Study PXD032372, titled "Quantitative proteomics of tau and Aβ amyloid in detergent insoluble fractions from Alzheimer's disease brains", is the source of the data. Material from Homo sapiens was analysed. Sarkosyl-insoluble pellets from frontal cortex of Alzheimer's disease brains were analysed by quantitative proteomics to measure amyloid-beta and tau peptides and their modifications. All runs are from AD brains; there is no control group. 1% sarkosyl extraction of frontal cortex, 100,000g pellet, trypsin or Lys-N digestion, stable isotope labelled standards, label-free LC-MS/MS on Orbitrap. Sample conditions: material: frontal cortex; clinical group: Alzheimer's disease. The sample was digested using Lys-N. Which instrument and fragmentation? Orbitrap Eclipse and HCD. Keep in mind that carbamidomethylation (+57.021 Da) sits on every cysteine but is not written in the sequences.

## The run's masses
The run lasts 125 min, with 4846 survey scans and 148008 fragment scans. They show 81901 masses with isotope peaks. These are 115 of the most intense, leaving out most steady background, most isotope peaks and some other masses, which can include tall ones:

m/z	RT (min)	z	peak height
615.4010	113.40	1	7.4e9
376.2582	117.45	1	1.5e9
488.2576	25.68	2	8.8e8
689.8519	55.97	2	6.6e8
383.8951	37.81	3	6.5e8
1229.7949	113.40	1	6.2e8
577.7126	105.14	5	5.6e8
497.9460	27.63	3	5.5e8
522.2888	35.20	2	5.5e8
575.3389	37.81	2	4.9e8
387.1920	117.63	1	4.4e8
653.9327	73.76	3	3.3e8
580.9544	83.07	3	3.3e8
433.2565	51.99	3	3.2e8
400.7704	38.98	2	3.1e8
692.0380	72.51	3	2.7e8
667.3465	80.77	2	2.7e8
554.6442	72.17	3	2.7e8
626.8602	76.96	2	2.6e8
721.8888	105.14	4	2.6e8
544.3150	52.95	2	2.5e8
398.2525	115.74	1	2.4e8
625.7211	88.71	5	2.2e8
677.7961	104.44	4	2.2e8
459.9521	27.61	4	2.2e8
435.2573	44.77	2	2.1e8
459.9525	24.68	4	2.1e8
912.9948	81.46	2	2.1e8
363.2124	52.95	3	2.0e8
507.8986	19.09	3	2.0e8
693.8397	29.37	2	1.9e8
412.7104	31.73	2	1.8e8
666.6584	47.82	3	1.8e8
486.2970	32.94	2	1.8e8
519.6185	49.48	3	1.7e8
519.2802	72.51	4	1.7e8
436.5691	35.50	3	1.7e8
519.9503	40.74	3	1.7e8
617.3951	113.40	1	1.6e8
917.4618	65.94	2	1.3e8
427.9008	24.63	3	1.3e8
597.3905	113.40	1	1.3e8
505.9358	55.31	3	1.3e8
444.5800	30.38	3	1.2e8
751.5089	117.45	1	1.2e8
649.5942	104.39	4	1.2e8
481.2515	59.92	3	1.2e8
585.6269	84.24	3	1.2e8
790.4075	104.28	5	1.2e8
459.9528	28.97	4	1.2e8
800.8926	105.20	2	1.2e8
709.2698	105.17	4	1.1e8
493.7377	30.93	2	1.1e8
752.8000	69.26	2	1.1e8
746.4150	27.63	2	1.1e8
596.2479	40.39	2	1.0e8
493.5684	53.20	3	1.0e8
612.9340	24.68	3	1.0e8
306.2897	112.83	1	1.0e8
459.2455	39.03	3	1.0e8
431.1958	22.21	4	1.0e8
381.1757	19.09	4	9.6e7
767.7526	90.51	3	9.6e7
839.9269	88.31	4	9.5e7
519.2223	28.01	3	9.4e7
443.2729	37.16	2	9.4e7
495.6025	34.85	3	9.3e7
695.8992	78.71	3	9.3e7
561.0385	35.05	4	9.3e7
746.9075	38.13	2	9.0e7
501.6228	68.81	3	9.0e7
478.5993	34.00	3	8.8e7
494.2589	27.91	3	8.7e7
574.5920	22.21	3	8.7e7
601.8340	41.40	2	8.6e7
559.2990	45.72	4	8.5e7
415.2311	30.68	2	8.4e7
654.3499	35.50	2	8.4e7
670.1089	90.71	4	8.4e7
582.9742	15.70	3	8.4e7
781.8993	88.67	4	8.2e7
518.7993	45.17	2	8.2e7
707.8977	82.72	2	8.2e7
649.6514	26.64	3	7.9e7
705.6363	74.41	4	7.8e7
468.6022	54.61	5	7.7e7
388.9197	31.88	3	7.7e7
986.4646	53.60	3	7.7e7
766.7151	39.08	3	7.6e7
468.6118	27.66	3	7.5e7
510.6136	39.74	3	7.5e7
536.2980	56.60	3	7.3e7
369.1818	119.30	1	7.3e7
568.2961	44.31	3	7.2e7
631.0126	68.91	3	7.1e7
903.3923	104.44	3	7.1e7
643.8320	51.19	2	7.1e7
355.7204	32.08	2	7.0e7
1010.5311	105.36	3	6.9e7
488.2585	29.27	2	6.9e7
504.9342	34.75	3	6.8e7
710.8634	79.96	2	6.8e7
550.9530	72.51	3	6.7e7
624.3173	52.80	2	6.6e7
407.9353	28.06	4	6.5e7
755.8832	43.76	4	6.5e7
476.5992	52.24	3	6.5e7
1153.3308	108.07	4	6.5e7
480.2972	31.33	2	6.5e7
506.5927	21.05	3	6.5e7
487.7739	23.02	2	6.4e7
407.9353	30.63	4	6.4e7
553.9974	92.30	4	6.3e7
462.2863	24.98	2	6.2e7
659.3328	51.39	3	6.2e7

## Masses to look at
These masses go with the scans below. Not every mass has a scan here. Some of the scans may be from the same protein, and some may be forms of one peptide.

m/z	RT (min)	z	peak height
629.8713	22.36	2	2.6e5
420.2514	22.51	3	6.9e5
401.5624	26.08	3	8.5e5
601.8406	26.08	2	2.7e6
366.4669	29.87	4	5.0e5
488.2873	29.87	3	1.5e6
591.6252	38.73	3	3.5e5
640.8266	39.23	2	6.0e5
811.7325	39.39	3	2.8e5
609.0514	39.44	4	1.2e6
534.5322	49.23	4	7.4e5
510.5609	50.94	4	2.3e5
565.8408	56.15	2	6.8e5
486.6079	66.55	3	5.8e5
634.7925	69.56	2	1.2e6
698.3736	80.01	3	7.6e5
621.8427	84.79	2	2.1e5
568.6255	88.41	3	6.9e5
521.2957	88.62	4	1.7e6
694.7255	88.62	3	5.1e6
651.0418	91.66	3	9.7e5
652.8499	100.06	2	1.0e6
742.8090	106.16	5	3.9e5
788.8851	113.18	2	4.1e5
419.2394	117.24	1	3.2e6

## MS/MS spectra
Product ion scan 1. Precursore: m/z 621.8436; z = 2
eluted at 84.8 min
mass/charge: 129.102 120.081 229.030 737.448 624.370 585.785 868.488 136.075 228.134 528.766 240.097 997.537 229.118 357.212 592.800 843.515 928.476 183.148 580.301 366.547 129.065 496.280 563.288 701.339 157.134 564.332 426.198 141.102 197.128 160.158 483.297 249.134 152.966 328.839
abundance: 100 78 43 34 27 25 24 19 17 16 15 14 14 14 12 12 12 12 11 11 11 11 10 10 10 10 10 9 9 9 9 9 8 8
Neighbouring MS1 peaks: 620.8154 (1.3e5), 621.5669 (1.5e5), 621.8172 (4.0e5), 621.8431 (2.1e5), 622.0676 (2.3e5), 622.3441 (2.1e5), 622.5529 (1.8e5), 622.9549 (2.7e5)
Hits:
- KLDPGLIMEQV - 95%
Protein: Mitochondrial import inner membrane translocase subunit Tim13 (TIMM13, Q9Y5L4)
Fragment ions:
357.212 b3
624.370 b6
737.448 b7
868.488 b8
997.537 b9
228.134 y2-H2O
229.118 y2-NH3

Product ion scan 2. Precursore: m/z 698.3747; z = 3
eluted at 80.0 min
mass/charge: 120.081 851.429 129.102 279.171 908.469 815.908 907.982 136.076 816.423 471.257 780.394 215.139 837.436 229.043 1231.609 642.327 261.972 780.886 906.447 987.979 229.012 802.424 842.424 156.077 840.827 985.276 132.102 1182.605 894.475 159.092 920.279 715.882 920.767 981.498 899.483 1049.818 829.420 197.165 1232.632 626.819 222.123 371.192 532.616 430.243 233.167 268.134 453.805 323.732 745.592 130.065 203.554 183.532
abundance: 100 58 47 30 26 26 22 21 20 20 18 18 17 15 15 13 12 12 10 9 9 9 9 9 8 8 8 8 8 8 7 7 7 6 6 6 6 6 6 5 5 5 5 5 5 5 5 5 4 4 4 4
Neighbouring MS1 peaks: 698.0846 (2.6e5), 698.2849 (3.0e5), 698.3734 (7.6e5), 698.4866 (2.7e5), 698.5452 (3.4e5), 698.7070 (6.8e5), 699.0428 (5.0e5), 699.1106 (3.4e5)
Hits:
- KQVDPAYTGRVGASEAALFL - 90%
Protein: Epidermal growth factor receptor substrate 15-like 1 (EPS15L1, Q9UBC2)
Fragment ions:
132.102 y1
279.171 y2
471.257 b4
802.424 b7
715.882 b14²⁺
780.394 b15²⁺
815.908 b16²⁺
851.429 b17²⁺
907.982 b18²⁺
981.498 b19²⁺
120.081 b2-H2O²⁺
842.424 b17-H2O²⁺
136.076 Y immonium

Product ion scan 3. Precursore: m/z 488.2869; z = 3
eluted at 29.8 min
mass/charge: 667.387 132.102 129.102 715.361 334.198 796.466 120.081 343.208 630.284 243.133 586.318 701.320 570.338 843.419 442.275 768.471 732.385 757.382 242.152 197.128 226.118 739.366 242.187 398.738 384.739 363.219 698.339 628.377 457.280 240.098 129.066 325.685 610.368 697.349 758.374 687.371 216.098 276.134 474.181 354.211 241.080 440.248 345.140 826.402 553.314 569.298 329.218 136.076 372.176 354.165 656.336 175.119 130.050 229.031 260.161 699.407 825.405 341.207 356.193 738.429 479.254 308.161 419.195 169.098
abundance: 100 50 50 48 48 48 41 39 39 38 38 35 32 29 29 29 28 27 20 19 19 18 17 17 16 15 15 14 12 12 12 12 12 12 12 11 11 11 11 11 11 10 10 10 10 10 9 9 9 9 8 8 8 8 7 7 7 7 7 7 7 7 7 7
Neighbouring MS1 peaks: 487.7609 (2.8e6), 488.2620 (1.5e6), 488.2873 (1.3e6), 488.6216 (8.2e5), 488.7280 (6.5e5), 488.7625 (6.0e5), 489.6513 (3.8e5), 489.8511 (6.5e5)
Hits:
- KRLETPAPQVPAR - 99%
Protein: ProSAAS (PCSK1N, Q9UHG2)
Fragment ions:
175.119 y1
343.208 y3
442.275 y4
570.338 y5
667.387 y6
334.198 y6²⁺
738.429 y7
628.377 b5
363.219 b6²⁺
796.466 b7
398.738 b7²⁺
553.314 y5-NH3
325.685 y6-NH3²⁺
610.368 b5-H2O
354.211 b6-H2O²⁺
768.471 a7

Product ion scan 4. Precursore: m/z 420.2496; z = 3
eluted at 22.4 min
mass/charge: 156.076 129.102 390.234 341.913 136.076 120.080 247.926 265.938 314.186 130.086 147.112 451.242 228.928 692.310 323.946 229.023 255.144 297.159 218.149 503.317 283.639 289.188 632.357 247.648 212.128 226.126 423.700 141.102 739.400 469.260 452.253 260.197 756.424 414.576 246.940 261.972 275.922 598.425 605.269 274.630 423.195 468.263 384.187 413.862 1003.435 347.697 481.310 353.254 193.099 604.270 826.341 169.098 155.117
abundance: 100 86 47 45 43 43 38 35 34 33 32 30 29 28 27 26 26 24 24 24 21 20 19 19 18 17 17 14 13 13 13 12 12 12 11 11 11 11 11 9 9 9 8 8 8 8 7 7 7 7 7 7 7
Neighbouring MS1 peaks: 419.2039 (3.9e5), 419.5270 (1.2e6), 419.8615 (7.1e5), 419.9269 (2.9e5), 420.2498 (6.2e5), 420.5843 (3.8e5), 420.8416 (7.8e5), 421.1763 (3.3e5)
Hits:
- KKIEQELTAAK - 99%
Protein: Charged multivesicular body protein 4b (CHMP4B, Q9H444)
Fragment ions:
147.112 y1
218.149 y2
289.188 y3
390.234 y4
503.317 y5
632.357 y6
297.159 y8³⁺
129.102 b2²⁺
756.424 b6
130.086 y1-NH3
353.254 b3-NH3
481.310 b4-H2O
739.400 b6-NH3
414.576 precursor-NH3³⁺

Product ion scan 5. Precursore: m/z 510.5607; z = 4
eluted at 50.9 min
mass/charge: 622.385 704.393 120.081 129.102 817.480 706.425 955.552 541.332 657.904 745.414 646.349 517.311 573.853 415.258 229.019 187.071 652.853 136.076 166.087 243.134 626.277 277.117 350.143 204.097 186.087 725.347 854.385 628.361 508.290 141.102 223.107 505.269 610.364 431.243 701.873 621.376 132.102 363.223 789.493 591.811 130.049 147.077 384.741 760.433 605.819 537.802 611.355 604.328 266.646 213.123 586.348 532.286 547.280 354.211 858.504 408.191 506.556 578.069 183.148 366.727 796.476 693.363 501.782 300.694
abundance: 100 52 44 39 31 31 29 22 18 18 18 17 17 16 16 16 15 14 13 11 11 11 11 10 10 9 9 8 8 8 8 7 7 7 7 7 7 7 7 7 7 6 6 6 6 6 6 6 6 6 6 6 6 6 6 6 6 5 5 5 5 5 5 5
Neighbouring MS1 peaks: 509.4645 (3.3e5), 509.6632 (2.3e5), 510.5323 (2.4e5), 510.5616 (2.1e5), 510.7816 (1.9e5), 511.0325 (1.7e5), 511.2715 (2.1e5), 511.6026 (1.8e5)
Compared with scan 3, the neutral mass is about 576.37 Da heavier. The peaks in common include that scan's b6²⁺ and b7. Moved by the same mass, divided by the ion's charge: that scan's y6²⁺ to 622.385 (y11²⁺ here).
Hits:
- KRLETPAPQVPARRLLPP - 90%
Protein: ProSAAS (PCSK1N, Q9UHG2)
Fragment ions:
213.123 y2
573.853 y10²⁺
622.385 y11²⁺
415.258 y11³⁺
657.904 y12²⁺
706.425 y13²⁺
363.223 b6²⁺
796.476 b7
610.364 b5-H2O
611.355 b5-NH3
354.211 b6-H2O²⁺
Probable second peptide in the scan: KHLEINPDHPIVETLRQ (4+, m/z 510.53): y1 147.077, b4 508.290, y4 517.311, y5 646.349, y6 745.414, y7 858.504, y8 955.552

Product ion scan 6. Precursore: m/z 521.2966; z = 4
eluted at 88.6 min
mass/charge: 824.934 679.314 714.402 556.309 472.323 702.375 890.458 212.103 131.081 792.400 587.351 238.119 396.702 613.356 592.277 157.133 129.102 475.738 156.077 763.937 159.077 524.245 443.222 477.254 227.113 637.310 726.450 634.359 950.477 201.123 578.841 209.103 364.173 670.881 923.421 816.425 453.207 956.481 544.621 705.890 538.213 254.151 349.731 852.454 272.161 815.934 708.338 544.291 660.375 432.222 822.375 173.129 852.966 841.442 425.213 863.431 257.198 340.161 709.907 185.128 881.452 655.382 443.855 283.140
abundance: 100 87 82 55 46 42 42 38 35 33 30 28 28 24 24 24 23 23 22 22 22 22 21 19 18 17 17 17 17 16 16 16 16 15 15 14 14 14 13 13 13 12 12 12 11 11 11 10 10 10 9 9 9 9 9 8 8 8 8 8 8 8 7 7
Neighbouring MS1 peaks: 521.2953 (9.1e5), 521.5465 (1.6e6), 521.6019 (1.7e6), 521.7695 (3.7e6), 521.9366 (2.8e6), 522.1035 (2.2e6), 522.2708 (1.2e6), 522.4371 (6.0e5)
Hits:
- KQDALVSLRQQLDDLRAL - 90%
Protein: Protein RUFY3 (RUFY3, Q7L099)
Fragment ions:
472.323 y4
587.351 y5
702.375 y6
670.881 y11²⁺
714.402 y12²⁺
763.937 y13²⁺
443.222 b4
556.309 b5
655.382 b6
634.359 b11²⁺
185.128 y2-H2O
705.890 y12-NH3²⁺
425.213 b4-H2O
Probable second peptide in the scan: KKVADALTNAVAHVDDMPNALSALSDLHAH (6+, m/z 521.60): y1 156.077, y2 227.113, b2 257.198, y3 364.173, y4 477.254, y6 679.314, b7 726.450, y7 792.400, y8 863.431

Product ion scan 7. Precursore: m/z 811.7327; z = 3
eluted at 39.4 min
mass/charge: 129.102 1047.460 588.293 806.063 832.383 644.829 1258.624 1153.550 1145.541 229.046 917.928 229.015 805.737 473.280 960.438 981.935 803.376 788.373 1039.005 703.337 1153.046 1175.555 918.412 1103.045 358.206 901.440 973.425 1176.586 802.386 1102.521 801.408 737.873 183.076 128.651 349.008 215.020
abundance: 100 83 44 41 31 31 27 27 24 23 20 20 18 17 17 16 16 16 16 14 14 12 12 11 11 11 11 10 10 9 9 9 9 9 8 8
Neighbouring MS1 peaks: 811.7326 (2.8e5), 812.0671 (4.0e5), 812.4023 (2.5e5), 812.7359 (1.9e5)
Hits:
- KTQIQSQESDLKSQEDDLNRA - 99%
Protein: Epidermal growth factor receptor substrate 15-like 1 (EPS15L1, Q9UBC2)
Fragment ions:
473.280 y4
703.337 y6
832.383 y7
960.438 y8
1047.460 y9
1175.555 y10
588.293 y10²⁺
644.829 y11²⁺
917.928 y16²⁺
981.935 y17²⁺
1102.521 y19²⁺
1153.046 y20²⁺
358.206 b3
1145.541 b10
1258.624 b11
801.408 b14²⁺
973.425 y17-NH3²⁺
805.737 precursor-H2O³⁺
806.063 precursor-NH3³⁺
1153.550 y20²⁺ 13C

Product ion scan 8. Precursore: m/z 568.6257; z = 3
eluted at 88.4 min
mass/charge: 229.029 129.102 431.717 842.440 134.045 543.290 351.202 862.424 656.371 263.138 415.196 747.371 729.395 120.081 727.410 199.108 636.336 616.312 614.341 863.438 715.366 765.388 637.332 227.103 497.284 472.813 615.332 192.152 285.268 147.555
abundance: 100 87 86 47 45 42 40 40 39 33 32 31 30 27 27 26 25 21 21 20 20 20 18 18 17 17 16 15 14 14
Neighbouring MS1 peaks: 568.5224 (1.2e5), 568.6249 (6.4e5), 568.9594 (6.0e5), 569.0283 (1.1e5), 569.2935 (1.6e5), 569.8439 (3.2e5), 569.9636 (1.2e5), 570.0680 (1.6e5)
Hits:
- KIWDLADPEGKGFLD - 99%
Protein: Epidermal growth factor receptor substrate 15-like 1 (EPS15L1, Q9UBC2)
Fragment ions:
134.045 y1
636.336 y6
765.388 y7
862.424 y8
431.717 y8²⁺
543.290 b4
656.371 b5
727.410 b6
842.440 b7
747.371 y7-H2O
199.108 int(PE-CO)
227.103 int(PE)
415.196 int(IWD)
120.081 F immonium

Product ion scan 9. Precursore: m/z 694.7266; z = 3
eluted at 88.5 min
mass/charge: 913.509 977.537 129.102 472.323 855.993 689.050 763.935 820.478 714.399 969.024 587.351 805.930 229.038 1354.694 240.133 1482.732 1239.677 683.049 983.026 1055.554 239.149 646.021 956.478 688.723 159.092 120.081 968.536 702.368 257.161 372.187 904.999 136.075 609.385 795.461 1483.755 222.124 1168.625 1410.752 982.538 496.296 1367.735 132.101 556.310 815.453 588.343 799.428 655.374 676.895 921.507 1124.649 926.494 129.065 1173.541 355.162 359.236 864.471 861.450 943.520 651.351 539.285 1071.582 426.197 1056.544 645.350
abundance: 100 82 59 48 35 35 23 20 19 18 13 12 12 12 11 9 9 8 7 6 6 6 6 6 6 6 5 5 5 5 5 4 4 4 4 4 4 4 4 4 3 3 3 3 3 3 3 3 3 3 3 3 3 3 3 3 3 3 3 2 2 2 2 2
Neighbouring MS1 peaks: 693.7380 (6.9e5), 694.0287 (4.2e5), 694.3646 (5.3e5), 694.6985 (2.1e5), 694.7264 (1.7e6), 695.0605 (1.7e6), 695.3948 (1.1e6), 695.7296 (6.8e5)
Same neutral mass as scan 6, at another charge and at about the same time. Shared peaks include scan 6's b5, b6, y4, y5, y6, y12²⁺ and y13²⁺.
Hits:
- KQDALVSLRQQLDDLRAL - 99%
Protein: Protein RUFY3 (RUFY3, Q7L099)
Fragment ions:
132.101 y1
359.236 y3
472.323 y4
587.351 y5
702.368 y6
815.453 y7
943.520 y8
1071.582 y9
714.399 y12²⁺
763.935 y13²⁺
820.478 y14²⁺
855.993 y15²⁺
913.509 y16²⁺
977.537 y17²⁺
257.161 b2
372.187 b3
556.310 b5
655.374 b6
805.930 b14²⁺
926.494 y8-NH3
1410.752 y12-NH3
904.999 y16-NH3²⁺
968.536 y17-H2O²⁺
969.024 y17-NH3²⁺
239.149 b2-H2O
240.133 b2-NH3
120.081 b2-H2O²⁺
355.162 b3-NH3
426.197 b4-NH3
539.285 b5-NH3
688.723 precursor-H2O³⁺
689.050 precursor-NH3³⁺

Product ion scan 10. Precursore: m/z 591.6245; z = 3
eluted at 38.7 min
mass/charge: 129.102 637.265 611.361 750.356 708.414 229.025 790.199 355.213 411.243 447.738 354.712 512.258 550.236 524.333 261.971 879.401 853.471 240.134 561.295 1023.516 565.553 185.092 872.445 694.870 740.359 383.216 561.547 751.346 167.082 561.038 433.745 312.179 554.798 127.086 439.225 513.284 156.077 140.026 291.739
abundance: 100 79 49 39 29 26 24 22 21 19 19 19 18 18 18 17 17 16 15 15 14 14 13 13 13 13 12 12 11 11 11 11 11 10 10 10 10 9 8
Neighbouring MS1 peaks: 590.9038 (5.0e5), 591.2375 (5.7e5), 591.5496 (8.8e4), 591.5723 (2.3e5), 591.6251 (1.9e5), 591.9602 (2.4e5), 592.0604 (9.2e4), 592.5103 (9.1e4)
Hits:
- KLTDHGLEEISSCRQ - 90%
Protein: STAM-binding protein (STAMBP, O95630)
Fragment ions:
550.236 y4
637.265 y5
750.356 y6
879.401 y7
383.216 b7²⁺
447.738 b8²⁺
1023.516 b9
512.258 b9²⁺
439.225 b8-NH3²⁺

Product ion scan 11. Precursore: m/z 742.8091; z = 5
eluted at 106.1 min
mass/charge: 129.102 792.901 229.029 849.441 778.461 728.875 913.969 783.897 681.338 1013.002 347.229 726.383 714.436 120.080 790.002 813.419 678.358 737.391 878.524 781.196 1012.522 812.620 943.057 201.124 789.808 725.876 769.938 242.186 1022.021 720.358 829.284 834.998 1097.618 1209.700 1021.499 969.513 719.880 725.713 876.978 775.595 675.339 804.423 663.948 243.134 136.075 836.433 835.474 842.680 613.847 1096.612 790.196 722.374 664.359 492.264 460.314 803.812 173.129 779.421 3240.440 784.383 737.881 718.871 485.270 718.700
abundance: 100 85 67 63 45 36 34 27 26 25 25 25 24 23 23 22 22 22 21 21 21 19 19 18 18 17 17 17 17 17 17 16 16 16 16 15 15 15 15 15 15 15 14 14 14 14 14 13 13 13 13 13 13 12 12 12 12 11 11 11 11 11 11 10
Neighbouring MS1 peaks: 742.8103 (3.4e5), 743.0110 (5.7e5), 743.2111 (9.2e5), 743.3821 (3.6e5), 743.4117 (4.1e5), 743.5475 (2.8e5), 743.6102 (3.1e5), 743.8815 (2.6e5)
Hits:
- KSELNRLQQEETQLEQSIQAGRVQLETIIKSL - 90%
Protein: Epidermal growth factor receptor substrate 15-like 1 (EPS15L1, Q9UBC2)
Fragment ions:
347.229 y3
460.314 y4
714.436 y13²⁺
778.461 y14²⁺
834.998 y15²⁺
878.524 y16²⁺
485.270 b8²⁺
1097.618 b9
678.358 b11²⁺
728.875 b12²⁺
792.901 b13²⁺
849.441 b14²⁺
913.969 b15²⁺
1021.499 b17²⁺
681.338 b17³⁺
804.423 b21³⁺
201.124 y2-H2O
769.938 y14-NH3²⁺
719.880 b12-H2O²⁺
720.358 b12-NH3²⁺
783.897 b13-H2O²⁺
784.383 b13-NH3²⁺
1012.522 b17-H2O²⁺
1013.002 b17-NH3²⁺
242.186 int(IK)
243.134 int(EL)

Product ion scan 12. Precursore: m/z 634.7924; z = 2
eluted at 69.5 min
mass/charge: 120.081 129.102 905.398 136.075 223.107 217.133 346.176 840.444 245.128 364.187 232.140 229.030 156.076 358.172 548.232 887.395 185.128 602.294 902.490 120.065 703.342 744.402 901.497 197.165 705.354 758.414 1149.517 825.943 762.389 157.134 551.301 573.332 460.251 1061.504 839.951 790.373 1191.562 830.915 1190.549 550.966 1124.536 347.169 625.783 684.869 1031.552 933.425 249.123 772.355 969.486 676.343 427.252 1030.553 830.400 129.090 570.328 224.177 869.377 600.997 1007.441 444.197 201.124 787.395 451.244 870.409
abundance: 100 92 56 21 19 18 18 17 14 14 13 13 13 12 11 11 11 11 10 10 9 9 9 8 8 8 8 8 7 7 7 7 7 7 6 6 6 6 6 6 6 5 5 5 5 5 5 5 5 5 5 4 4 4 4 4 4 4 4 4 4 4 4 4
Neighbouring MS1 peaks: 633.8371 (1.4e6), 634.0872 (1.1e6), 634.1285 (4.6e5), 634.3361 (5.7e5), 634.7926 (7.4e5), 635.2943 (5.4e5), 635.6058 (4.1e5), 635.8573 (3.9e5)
Hits:
- KNDPFTSDPFT - 99%
Protein: Epidermal growth factor receptor substrate 15-like 1 (EPS15L1, Q9UBC2)
Fragment ions:
120.065 y1
364.187 y3
358.172 b3
602.294 b5
703.342 b6
790.373 b7
905.398 b8
1149.517 b10
249.123 y2-H2O
346.176 y3-H2O
548.232 y5-H2O
772.355 b7-H2O
887.395 b8-H2O
444.197 b8-H2O²⁺
625.783 precursor-H2O²⁺
120.081 F immonium
Probable second peptide in the scan: KERVCNLIDSGTKEGASILLDGR (4+, m/z 633.59): y2 232.140, y3 347.169, y4 460.251, y5 573.332, y10 1030.553

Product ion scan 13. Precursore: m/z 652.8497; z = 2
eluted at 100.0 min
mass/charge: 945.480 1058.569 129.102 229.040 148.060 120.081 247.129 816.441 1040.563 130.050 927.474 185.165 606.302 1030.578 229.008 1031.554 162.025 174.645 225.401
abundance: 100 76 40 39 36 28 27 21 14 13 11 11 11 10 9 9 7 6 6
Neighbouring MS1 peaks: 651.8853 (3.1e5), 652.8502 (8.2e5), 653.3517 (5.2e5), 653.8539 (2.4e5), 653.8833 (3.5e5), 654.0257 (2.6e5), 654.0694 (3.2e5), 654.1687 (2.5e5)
Hits:
- KSFWGPLELVE - 99%
Protein: Protein RUFY3 (RUFY3, Q7L099)
Fragment ions:
148.060 y1
247.129 y2
606.302 b5
816.441 b7
945.480 b8
1058.569 b9
130.050 y1-H2O
927.474 b8-H2O
1040.563 b9-H2O
120.081 F immonium

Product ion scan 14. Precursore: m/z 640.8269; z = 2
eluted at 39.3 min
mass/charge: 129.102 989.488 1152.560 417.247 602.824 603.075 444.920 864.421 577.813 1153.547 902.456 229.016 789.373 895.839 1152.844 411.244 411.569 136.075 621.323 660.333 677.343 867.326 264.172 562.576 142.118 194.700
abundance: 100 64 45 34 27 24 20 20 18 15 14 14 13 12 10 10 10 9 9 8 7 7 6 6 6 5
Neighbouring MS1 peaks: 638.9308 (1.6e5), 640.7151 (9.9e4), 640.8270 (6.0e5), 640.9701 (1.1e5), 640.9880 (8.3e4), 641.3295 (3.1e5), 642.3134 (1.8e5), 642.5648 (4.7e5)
Hits:
- KYSLEQDIRE - 99%
Protein: Epidermal growth factor receptor substrate 15-like 1 (EPS15L1, Q9UBC2)
Fragment ions:
417.247 y3
660.333 y5
789.373 y6
902.456 y7
989.488 y8
1152.560 y9
621.323 b5
864.421 b7
264.172 a2
136.075 Y immonium

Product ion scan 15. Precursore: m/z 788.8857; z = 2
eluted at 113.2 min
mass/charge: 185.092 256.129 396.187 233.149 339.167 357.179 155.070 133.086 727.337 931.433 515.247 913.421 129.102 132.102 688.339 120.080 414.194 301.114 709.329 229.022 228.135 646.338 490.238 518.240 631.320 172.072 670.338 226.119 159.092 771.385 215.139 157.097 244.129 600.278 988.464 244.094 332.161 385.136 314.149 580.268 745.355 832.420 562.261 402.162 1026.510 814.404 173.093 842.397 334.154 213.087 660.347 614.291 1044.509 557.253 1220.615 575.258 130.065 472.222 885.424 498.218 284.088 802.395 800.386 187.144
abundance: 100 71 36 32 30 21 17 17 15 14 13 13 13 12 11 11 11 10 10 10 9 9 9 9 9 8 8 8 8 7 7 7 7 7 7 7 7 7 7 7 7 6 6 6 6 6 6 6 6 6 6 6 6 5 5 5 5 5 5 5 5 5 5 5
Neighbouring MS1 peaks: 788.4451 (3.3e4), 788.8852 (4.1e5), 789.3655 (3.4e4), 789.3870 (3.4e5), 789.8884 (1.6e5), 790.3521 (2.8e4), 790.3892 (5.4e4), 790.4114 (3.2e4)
Hits:
- [Acetyl]-AAATGPSFWLGNETL - 99%
Protein: Xaa-Pro dipeptidase (PEPD, P12955)
Fragment ions:
132.102 y1
233.149 y2
646.338 y6
832.420 y7
1220.615 y11
185.092 b2
256.129 b3
357.179 b4
414.194 b5
745.355 b8
931.433 b9
1044.509 b10
215.139 y2-H2O
515.247 y5-H2O
814.404 y7-H2O
339.167 b4-H2O
396.187 b5-H2O
580.268 b7-H2O
727.337 b8-H2O
913.421 b9-H2O
1026.510 b10-H2O
157.097 a2
228.135 a3
172.072 int(GN)
173.093 int(AT)
226.119 int(AAT-H2O)
244.094 int(NE)
244.129 int(AAT)
301.114 int(GNE)
314.149 int(PSF-H2O)
332.161 int(PSF)
334.154 int(FW)
402.162 int(GNET)
518.240 int(PSFW)
631.320 int(PSFWL)
120.080 F immonium
159.092 W immonium

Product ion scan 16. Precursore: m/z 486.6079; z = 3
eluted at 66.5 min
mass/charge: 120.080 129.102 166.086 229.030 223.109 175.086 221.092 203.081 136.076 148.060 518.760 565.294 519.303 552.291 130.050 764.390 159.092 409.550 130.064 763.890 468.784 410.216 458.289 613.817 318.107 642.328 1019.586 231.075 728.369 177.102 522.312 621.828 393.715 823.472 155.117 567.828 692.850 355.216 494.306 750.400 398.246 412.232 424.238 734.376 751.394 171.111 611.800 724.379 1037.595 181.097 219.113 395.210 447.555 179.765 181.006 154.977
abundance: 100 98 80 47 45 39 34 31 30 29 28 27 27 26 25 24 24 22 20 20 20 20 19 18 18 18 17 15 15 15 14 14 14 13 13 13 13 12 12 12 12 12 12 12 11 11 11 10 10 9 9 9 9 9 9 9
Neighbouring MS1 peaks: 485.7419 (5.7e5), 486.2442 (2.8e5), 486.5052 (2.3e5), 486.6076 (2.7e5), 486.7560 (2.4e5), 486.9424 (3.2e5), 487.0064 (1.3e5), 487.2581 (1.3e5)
Hits:
- KPRDLNVLTPTGF - 99%
Protein: Putative monooxygenase p33MONOX (KIAA1191, Q96A73)
Fragment ions:
166.086 y1
223.109 y2
823.472 b7
412.232 b7²⁺
468.784 b8²⁺
1037.595 b9
519.303 b9²⁺
567.828 b10²⁺
1019.586 b9-H2O
120.080 F immonium

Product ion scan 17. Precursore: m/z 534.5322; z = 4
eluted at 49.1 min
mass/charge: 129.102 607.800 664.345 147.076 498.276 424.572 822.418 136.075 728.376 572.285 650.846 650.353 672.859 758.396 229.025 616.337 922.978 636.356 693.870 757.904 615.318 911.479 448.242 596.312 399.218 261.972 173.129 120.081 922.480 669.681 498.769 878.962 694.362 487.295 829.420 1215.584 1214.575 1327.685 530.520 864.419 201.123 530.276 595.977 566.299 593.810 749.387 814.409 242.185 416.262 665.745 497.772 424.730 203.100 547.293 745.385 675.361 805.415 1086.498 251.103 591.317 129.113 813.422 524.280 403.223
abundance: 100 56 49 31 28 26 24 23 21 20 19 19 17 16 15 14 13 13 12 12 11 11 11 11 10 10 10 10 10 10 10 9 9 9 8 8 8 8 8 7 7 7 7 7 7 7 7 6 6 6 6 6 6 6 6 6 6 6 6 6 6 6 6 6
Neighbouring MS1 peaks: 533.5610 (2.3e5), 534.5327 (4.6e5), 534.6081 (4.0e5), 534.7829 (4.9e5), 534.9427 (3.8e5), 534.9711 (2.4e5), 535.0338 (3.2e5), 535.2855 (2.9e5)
Hits:
- KYSLEQDIREKEEAIRQ - 99%
Protein: Epidermal growth factor receptor substrate 15-like 1 (EPS15L1, Q9UBC2)
Fragment ions:
147.076 y1
416.262 y3
487.295 y4
616.337 y5
745.385 y6
636.356 y10²⁺
424.572 y10³⁺
693.870 y11²⁺
757.904 y12²⁺
822.418 y13²⁺
878.962 y14²⁺
922.480 y15²⁺
615.318 y15³⁺
669.681 y16³⁺
749.387 b6
864.419 b7
813.422 y13-H2O²⁺
530.276 precursor-NH3⁴⁺
129.113 R immonium
136.075 Y immonium
922.978 y15²⁺ 13C

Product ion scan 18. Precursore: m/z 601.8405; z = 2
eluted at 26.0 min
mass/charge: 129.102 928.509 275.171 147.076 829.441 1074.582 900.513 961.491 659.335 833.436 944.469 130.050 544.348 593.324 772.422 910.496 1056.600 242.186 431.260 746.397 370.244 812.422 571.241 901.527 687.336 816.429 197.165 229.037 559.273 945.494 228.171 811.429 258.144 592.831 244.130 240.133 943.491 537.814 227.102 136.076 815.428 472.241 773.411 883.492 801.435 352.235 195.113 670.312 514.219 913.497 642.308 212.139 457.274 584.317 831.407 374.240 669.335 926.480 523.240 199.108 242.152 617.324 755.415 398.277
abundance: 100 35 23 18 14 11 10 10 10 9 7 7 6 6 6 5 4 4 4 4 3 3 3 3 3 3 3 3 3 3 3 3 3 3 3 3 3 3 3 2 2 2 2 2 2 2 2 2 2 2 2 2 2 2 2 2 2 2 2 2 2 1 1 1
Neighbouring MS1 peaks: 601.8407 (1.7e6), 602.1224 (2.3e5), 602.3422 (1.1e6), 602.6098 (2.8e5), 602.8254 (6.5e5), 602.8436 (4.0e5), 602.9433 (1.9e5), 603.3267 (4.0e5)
Hits:
- KLQSSDLGVKQ - 99%
Protein: Protein RUFY3 (RUFY3, Q7L099)
Fragment ions:
147.076 y1
275.171 y2
374.240 y3
431.260 y4
544.348 y5
746.397 y7
833.436 y8
961.491 y9
1074.582 y10
242.186 b2
370.244 b3
457.274 b4
659.335 b6
772.422 b7
829.441 b8
928.509 b9
1056.600 b10
130.050 y1-NH3
258.144 y2-NH3
815.428 y8-H2O
943.491 y9-H2O
944.469 y9-NH3
472.241 y9-H2O²⁺
352.235 b3-H2O
642.308 b6-NH3
811.429 b8-H2O
812.422 b8-NH3
910.496 b9-H2O
900.513 a9
592.831 precursor-H2O²⁺
593.324 precursor-NH3²⁺
228.171 int(VK)
242.152 int(LQ)
398.277 int(LGVK)

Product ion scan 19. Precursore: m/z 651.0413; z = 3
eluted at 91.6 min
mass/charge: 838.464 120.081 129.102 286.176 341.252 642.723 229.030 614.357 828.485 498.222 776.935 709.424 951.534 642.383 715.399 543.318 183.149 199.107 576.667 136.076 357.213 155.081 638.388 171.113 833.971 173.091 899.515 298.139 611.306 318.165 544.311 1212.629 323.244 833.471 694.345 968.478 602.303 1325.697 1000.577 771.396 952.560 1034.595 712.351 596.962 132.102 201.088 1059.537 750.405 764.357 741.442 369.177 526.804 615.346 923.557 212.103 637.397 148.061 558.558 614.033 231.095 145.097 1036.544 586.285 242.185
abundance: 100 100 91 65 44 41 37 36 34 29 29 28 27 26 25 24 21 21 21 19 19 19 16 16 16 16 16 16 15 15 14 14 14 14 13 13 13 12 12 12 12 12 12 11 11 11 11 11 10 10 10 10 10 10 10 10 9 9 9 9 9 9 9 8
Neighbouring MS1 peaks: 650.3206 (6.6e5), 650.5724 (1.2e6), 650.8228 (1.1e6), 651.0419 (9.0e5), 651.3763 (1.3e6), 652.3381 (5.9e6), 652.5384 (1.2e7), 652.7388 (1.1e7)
Hits:
- KLVPEAAEITASVKDLPGL - 99%
Protein: Protein RUFY3 (RUFY3, Q7L099)
Fragment ions:
132.102 y1
286.176 y3
642.383 y6
741.442 y7
828.485 y8
899.515 y9
1000.577 y10
242.185 b2
341.252 b3
638.388 b6
709.424 b7
838.464 b8
951.534 b9
526.804 b10²⁺
776.935 b15²⁺
833.471 b16²⁺
171.113 y2-H2O
323.244 b3-H2O
1034.595 b10-H2O
923.557 a9
298.139 int(PEA)
357.213 int(KDL)
369.177 int(PEAA)
498.222 int(PEAAE)
611.306 int(PEAAEI)
833.971 b16²⁺ 13C

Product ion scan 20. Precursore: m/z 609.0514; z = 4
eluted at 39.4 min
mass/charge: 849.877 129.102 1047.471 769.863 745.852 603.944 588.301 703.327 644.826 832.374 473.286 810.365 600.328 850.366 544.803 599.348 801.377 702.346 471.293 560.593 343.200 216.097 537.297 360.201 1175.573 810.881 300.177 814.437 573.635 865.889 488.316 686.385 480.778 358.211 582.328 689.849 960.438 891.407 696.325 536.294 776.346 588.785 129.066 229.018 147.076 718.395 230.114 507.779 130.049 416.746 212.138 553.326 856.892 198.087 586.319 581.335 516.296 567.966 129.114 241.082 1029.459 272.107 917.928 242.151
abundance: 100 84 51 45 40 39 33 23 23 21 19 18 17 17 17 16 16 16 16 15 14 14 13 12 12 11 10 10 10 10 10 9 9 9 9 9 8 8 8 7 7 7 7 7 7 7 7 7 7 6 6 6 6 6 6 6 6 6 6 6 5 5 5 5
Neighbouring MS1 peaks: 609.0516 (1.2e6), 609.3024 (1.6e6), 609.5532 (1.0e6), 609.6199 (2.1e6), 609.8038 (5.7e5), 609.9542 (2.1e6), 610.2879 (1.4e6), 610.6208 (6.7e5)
Same neutral mass as scan 7, at another charge and at about the same time. Shared peaks include scan 7's y4, y6, y7, y8, y9, y10, y11²⁺ and y16²⁺.
Hits:
- KTQIQSQESDLKSQEDDLNRA - 99%
Protein: Epidermal growth factor receptor substrate 15-like 1 (EPS15L1, Q9UBC2)
Fragment ions:
360.201 y3
473.286 y4
588.301 y5
703.327 y6
832.374 y7
960.438 y8
1047.471 y9
1175.573 y10
644.826 y11²⁺
702.346 y12²⁺
745.852 y13²⁺
810.365 y14²⁺
917.928 y16²⁺
358.211 b3
471.293 b4
599.348 b5
300.177 b5²⁺
686.385 b6
814.437 b7
1029.459 y9-H2O
801.377 y14-H2O²⁺
865.889 y15-NH3²⁺
212.138 b2-H2O
581.335 b5-H2O
582.328 b5-NH3
198.087 int(QS-H2O)
216.097 int(QS)
230.114 int(TQ)
242.151 int(QI)
343.200 int(TQI)
129.114 R immonium

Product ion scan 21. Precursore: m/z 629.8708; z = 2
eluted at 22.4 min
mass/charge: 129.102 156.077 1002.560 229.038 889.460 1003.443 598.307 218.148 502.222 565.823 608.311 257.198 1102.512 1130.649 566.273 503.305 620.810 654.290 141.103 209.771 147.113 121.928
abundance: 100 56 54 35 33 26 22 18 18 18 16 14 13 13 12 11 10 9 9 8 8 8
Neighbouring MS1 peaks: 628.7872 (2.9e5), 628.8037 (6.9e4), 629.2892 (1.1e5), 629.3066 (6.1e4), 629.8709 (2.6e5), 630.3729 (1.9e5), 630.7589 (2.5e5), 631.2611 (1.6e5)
Hits:
- KKIEQELTAAK - 99%
Protein: Charged multivesicular body protein 4b (CHMP4B, Q9H444)
Fragment ions:
147.113 y1
218.148 y2
889.460 y8
1002.560 y9
1130.649 y10
565.823 y10²⁺
257.198 b2
129.102 y1-H2O

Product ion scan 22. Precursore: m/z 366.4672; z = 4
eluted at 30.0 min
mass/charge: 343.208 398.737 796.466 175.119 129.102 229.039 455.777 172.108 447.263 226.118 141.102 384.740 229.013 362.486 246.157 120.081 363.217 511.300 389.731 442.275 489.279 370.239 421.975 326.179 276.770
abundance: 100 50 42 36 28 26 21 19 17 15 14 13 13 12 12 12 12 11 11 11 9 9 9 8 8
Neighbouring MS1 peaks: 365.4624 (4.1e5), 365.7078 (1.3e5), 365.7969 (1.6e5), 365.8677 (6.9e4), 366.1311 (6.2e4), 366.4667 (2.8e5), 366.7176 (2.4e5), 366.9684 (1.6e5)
Same neutral mass as scan 3, at another charge and at about the same time. The peaks in common include scan 3's b6²⁺, b7, b7²⁺, y1, y3 and y4.
Hits:
- KRLETPAPQVPAR - 85%
- KEKSVHAIQVPAR - 10%
Protein: ProSAAS (PCSK1N, Q9UHG2)
Fragment ions, assuming the first:
175.119 y1
246.157 y2
343.208 y3
172.108 y3²⁺
442.275 y4
363.217 b6²⁺
796.466 b7
398.737 b7²⁺
447.263 b8²⁺
511.300 b9²⁺
326.179 y3-NH3
389.731 b7-H2O²⁺
226.118 int(PQ)

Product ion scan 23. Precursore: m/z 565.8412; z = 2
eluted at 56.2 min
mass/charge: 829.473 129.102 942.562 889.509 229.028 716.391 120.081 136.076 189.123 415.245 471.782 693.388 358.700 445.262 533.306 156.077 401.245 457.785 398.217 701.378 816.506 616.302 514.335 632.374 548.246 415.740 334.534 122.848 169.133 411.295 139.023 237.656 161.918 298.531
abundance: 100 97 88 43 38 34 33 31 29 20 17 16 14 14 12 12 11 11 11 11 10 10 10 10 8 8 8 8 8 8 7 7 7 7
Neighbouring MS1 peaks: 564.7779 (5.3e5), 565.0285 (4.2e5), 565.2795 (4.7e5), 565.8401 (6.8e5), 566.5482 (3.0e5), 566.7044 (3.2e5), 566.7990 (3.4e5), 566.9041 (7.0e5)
Hits:
- KKSGLSDIILG - 99%
Protein: Epidermal growth factor receptor substrate 15-like 1 (EPS15L1, Q9UBC2)
Fragment ions:
189.123 y2
401.245 b4
514.335 b5
716.391 b7
358.700 b7²⁺
829.473 b8
415.245 b8²⁺
942.562 b9
471.782 b9²⁺

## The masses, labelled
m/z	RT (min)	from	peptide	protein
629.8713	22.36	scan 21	KKIEQELTAAK	CHMP4B
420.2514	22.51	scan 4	KKIEQELTAAK	CHMP4B
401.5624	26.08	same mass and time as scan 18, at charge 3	KLQSSDLGVKQ	RUFY3
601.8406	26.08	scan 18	KLQSSDLGVKQ	RUFY3
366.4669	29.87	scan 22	KRLETPAPQVPAR	PCSK1N
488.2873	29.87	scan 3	KRLETPAPQVPAR	PCSK1N
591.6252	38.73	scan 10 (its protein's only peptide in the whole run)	KLTDHGLEEISSCRQ	STAMBP (rests on one peptide)
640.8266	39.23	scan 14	KYSLEQDIRE	EPS15L1
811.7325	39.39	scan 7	KTQIQSQESDLKSQEDDLNRA	EPS15L1
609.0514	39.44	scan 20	KTQIQSQESDLKSQEDDLNRA	EPS15L1
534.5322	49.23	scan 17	KYSLEQDIREKEEAIRQ	EPS15L1
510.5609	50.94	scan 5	KRLETPAPQVPARRLLPP	PCSK1N
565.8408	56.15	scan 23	KKSGLSDIILG	EPS15L1
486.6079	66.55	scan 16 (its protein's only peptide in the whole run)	KPRDLNVLTPTGF	KIAA1191 (rests on one peptide)
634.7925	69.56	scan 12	KNDPFTSDPFT	EPS15L1
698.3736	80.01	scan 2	KQVDPAYTGRVGASEAALFL	EPS15L1
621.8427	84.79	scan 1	KLDPGLIMEQV	TIMM13
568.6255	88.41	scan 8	KIWDLADPEGKGFLD	EPS15L1
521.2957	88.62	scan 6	KQDALVSLRQQLDDLRAL	RUFY3
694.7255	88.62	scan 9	KQDALVSLRQQLDDLRAL	RUFY3
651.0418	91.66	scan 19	KLVPEAAEITASVKDLPGL	RUFY3
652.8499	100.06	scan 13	KSFWGPLELVE	RUFY3
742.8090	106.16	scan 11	KSELNRLQQEETQLEQSIQAGRVQLETIIKSL	EPS15L1
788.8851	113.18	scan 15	[Acetyl]-AAATGPSFWLGNETL	PEPD
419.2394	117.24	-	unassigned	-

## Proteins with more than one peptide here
- Scans 2, 7, 8, 11, 12, 14, 17, 20 and 23: 8 peptides of Epidermal growth factor receptor substrate 15-like 1 (EPS15L1, Q9UBC2). These scans cover residues 24-69, 400-416, 481-533 and 683-693 of its 864 residues.
- Scans 3, 5 and 22: 2 peptides of ProSAAS (PCSK1N, Q9UHG2). These scans cover residues 243-260 of its 260 residues.
- Scans 6, 9, 13, 18 and 19: 4 peptides of Protein RUFY3 (RUFY3, Q7L099). These scans cover residues 127-156, 387-404 and 411-421 of its 469 residues.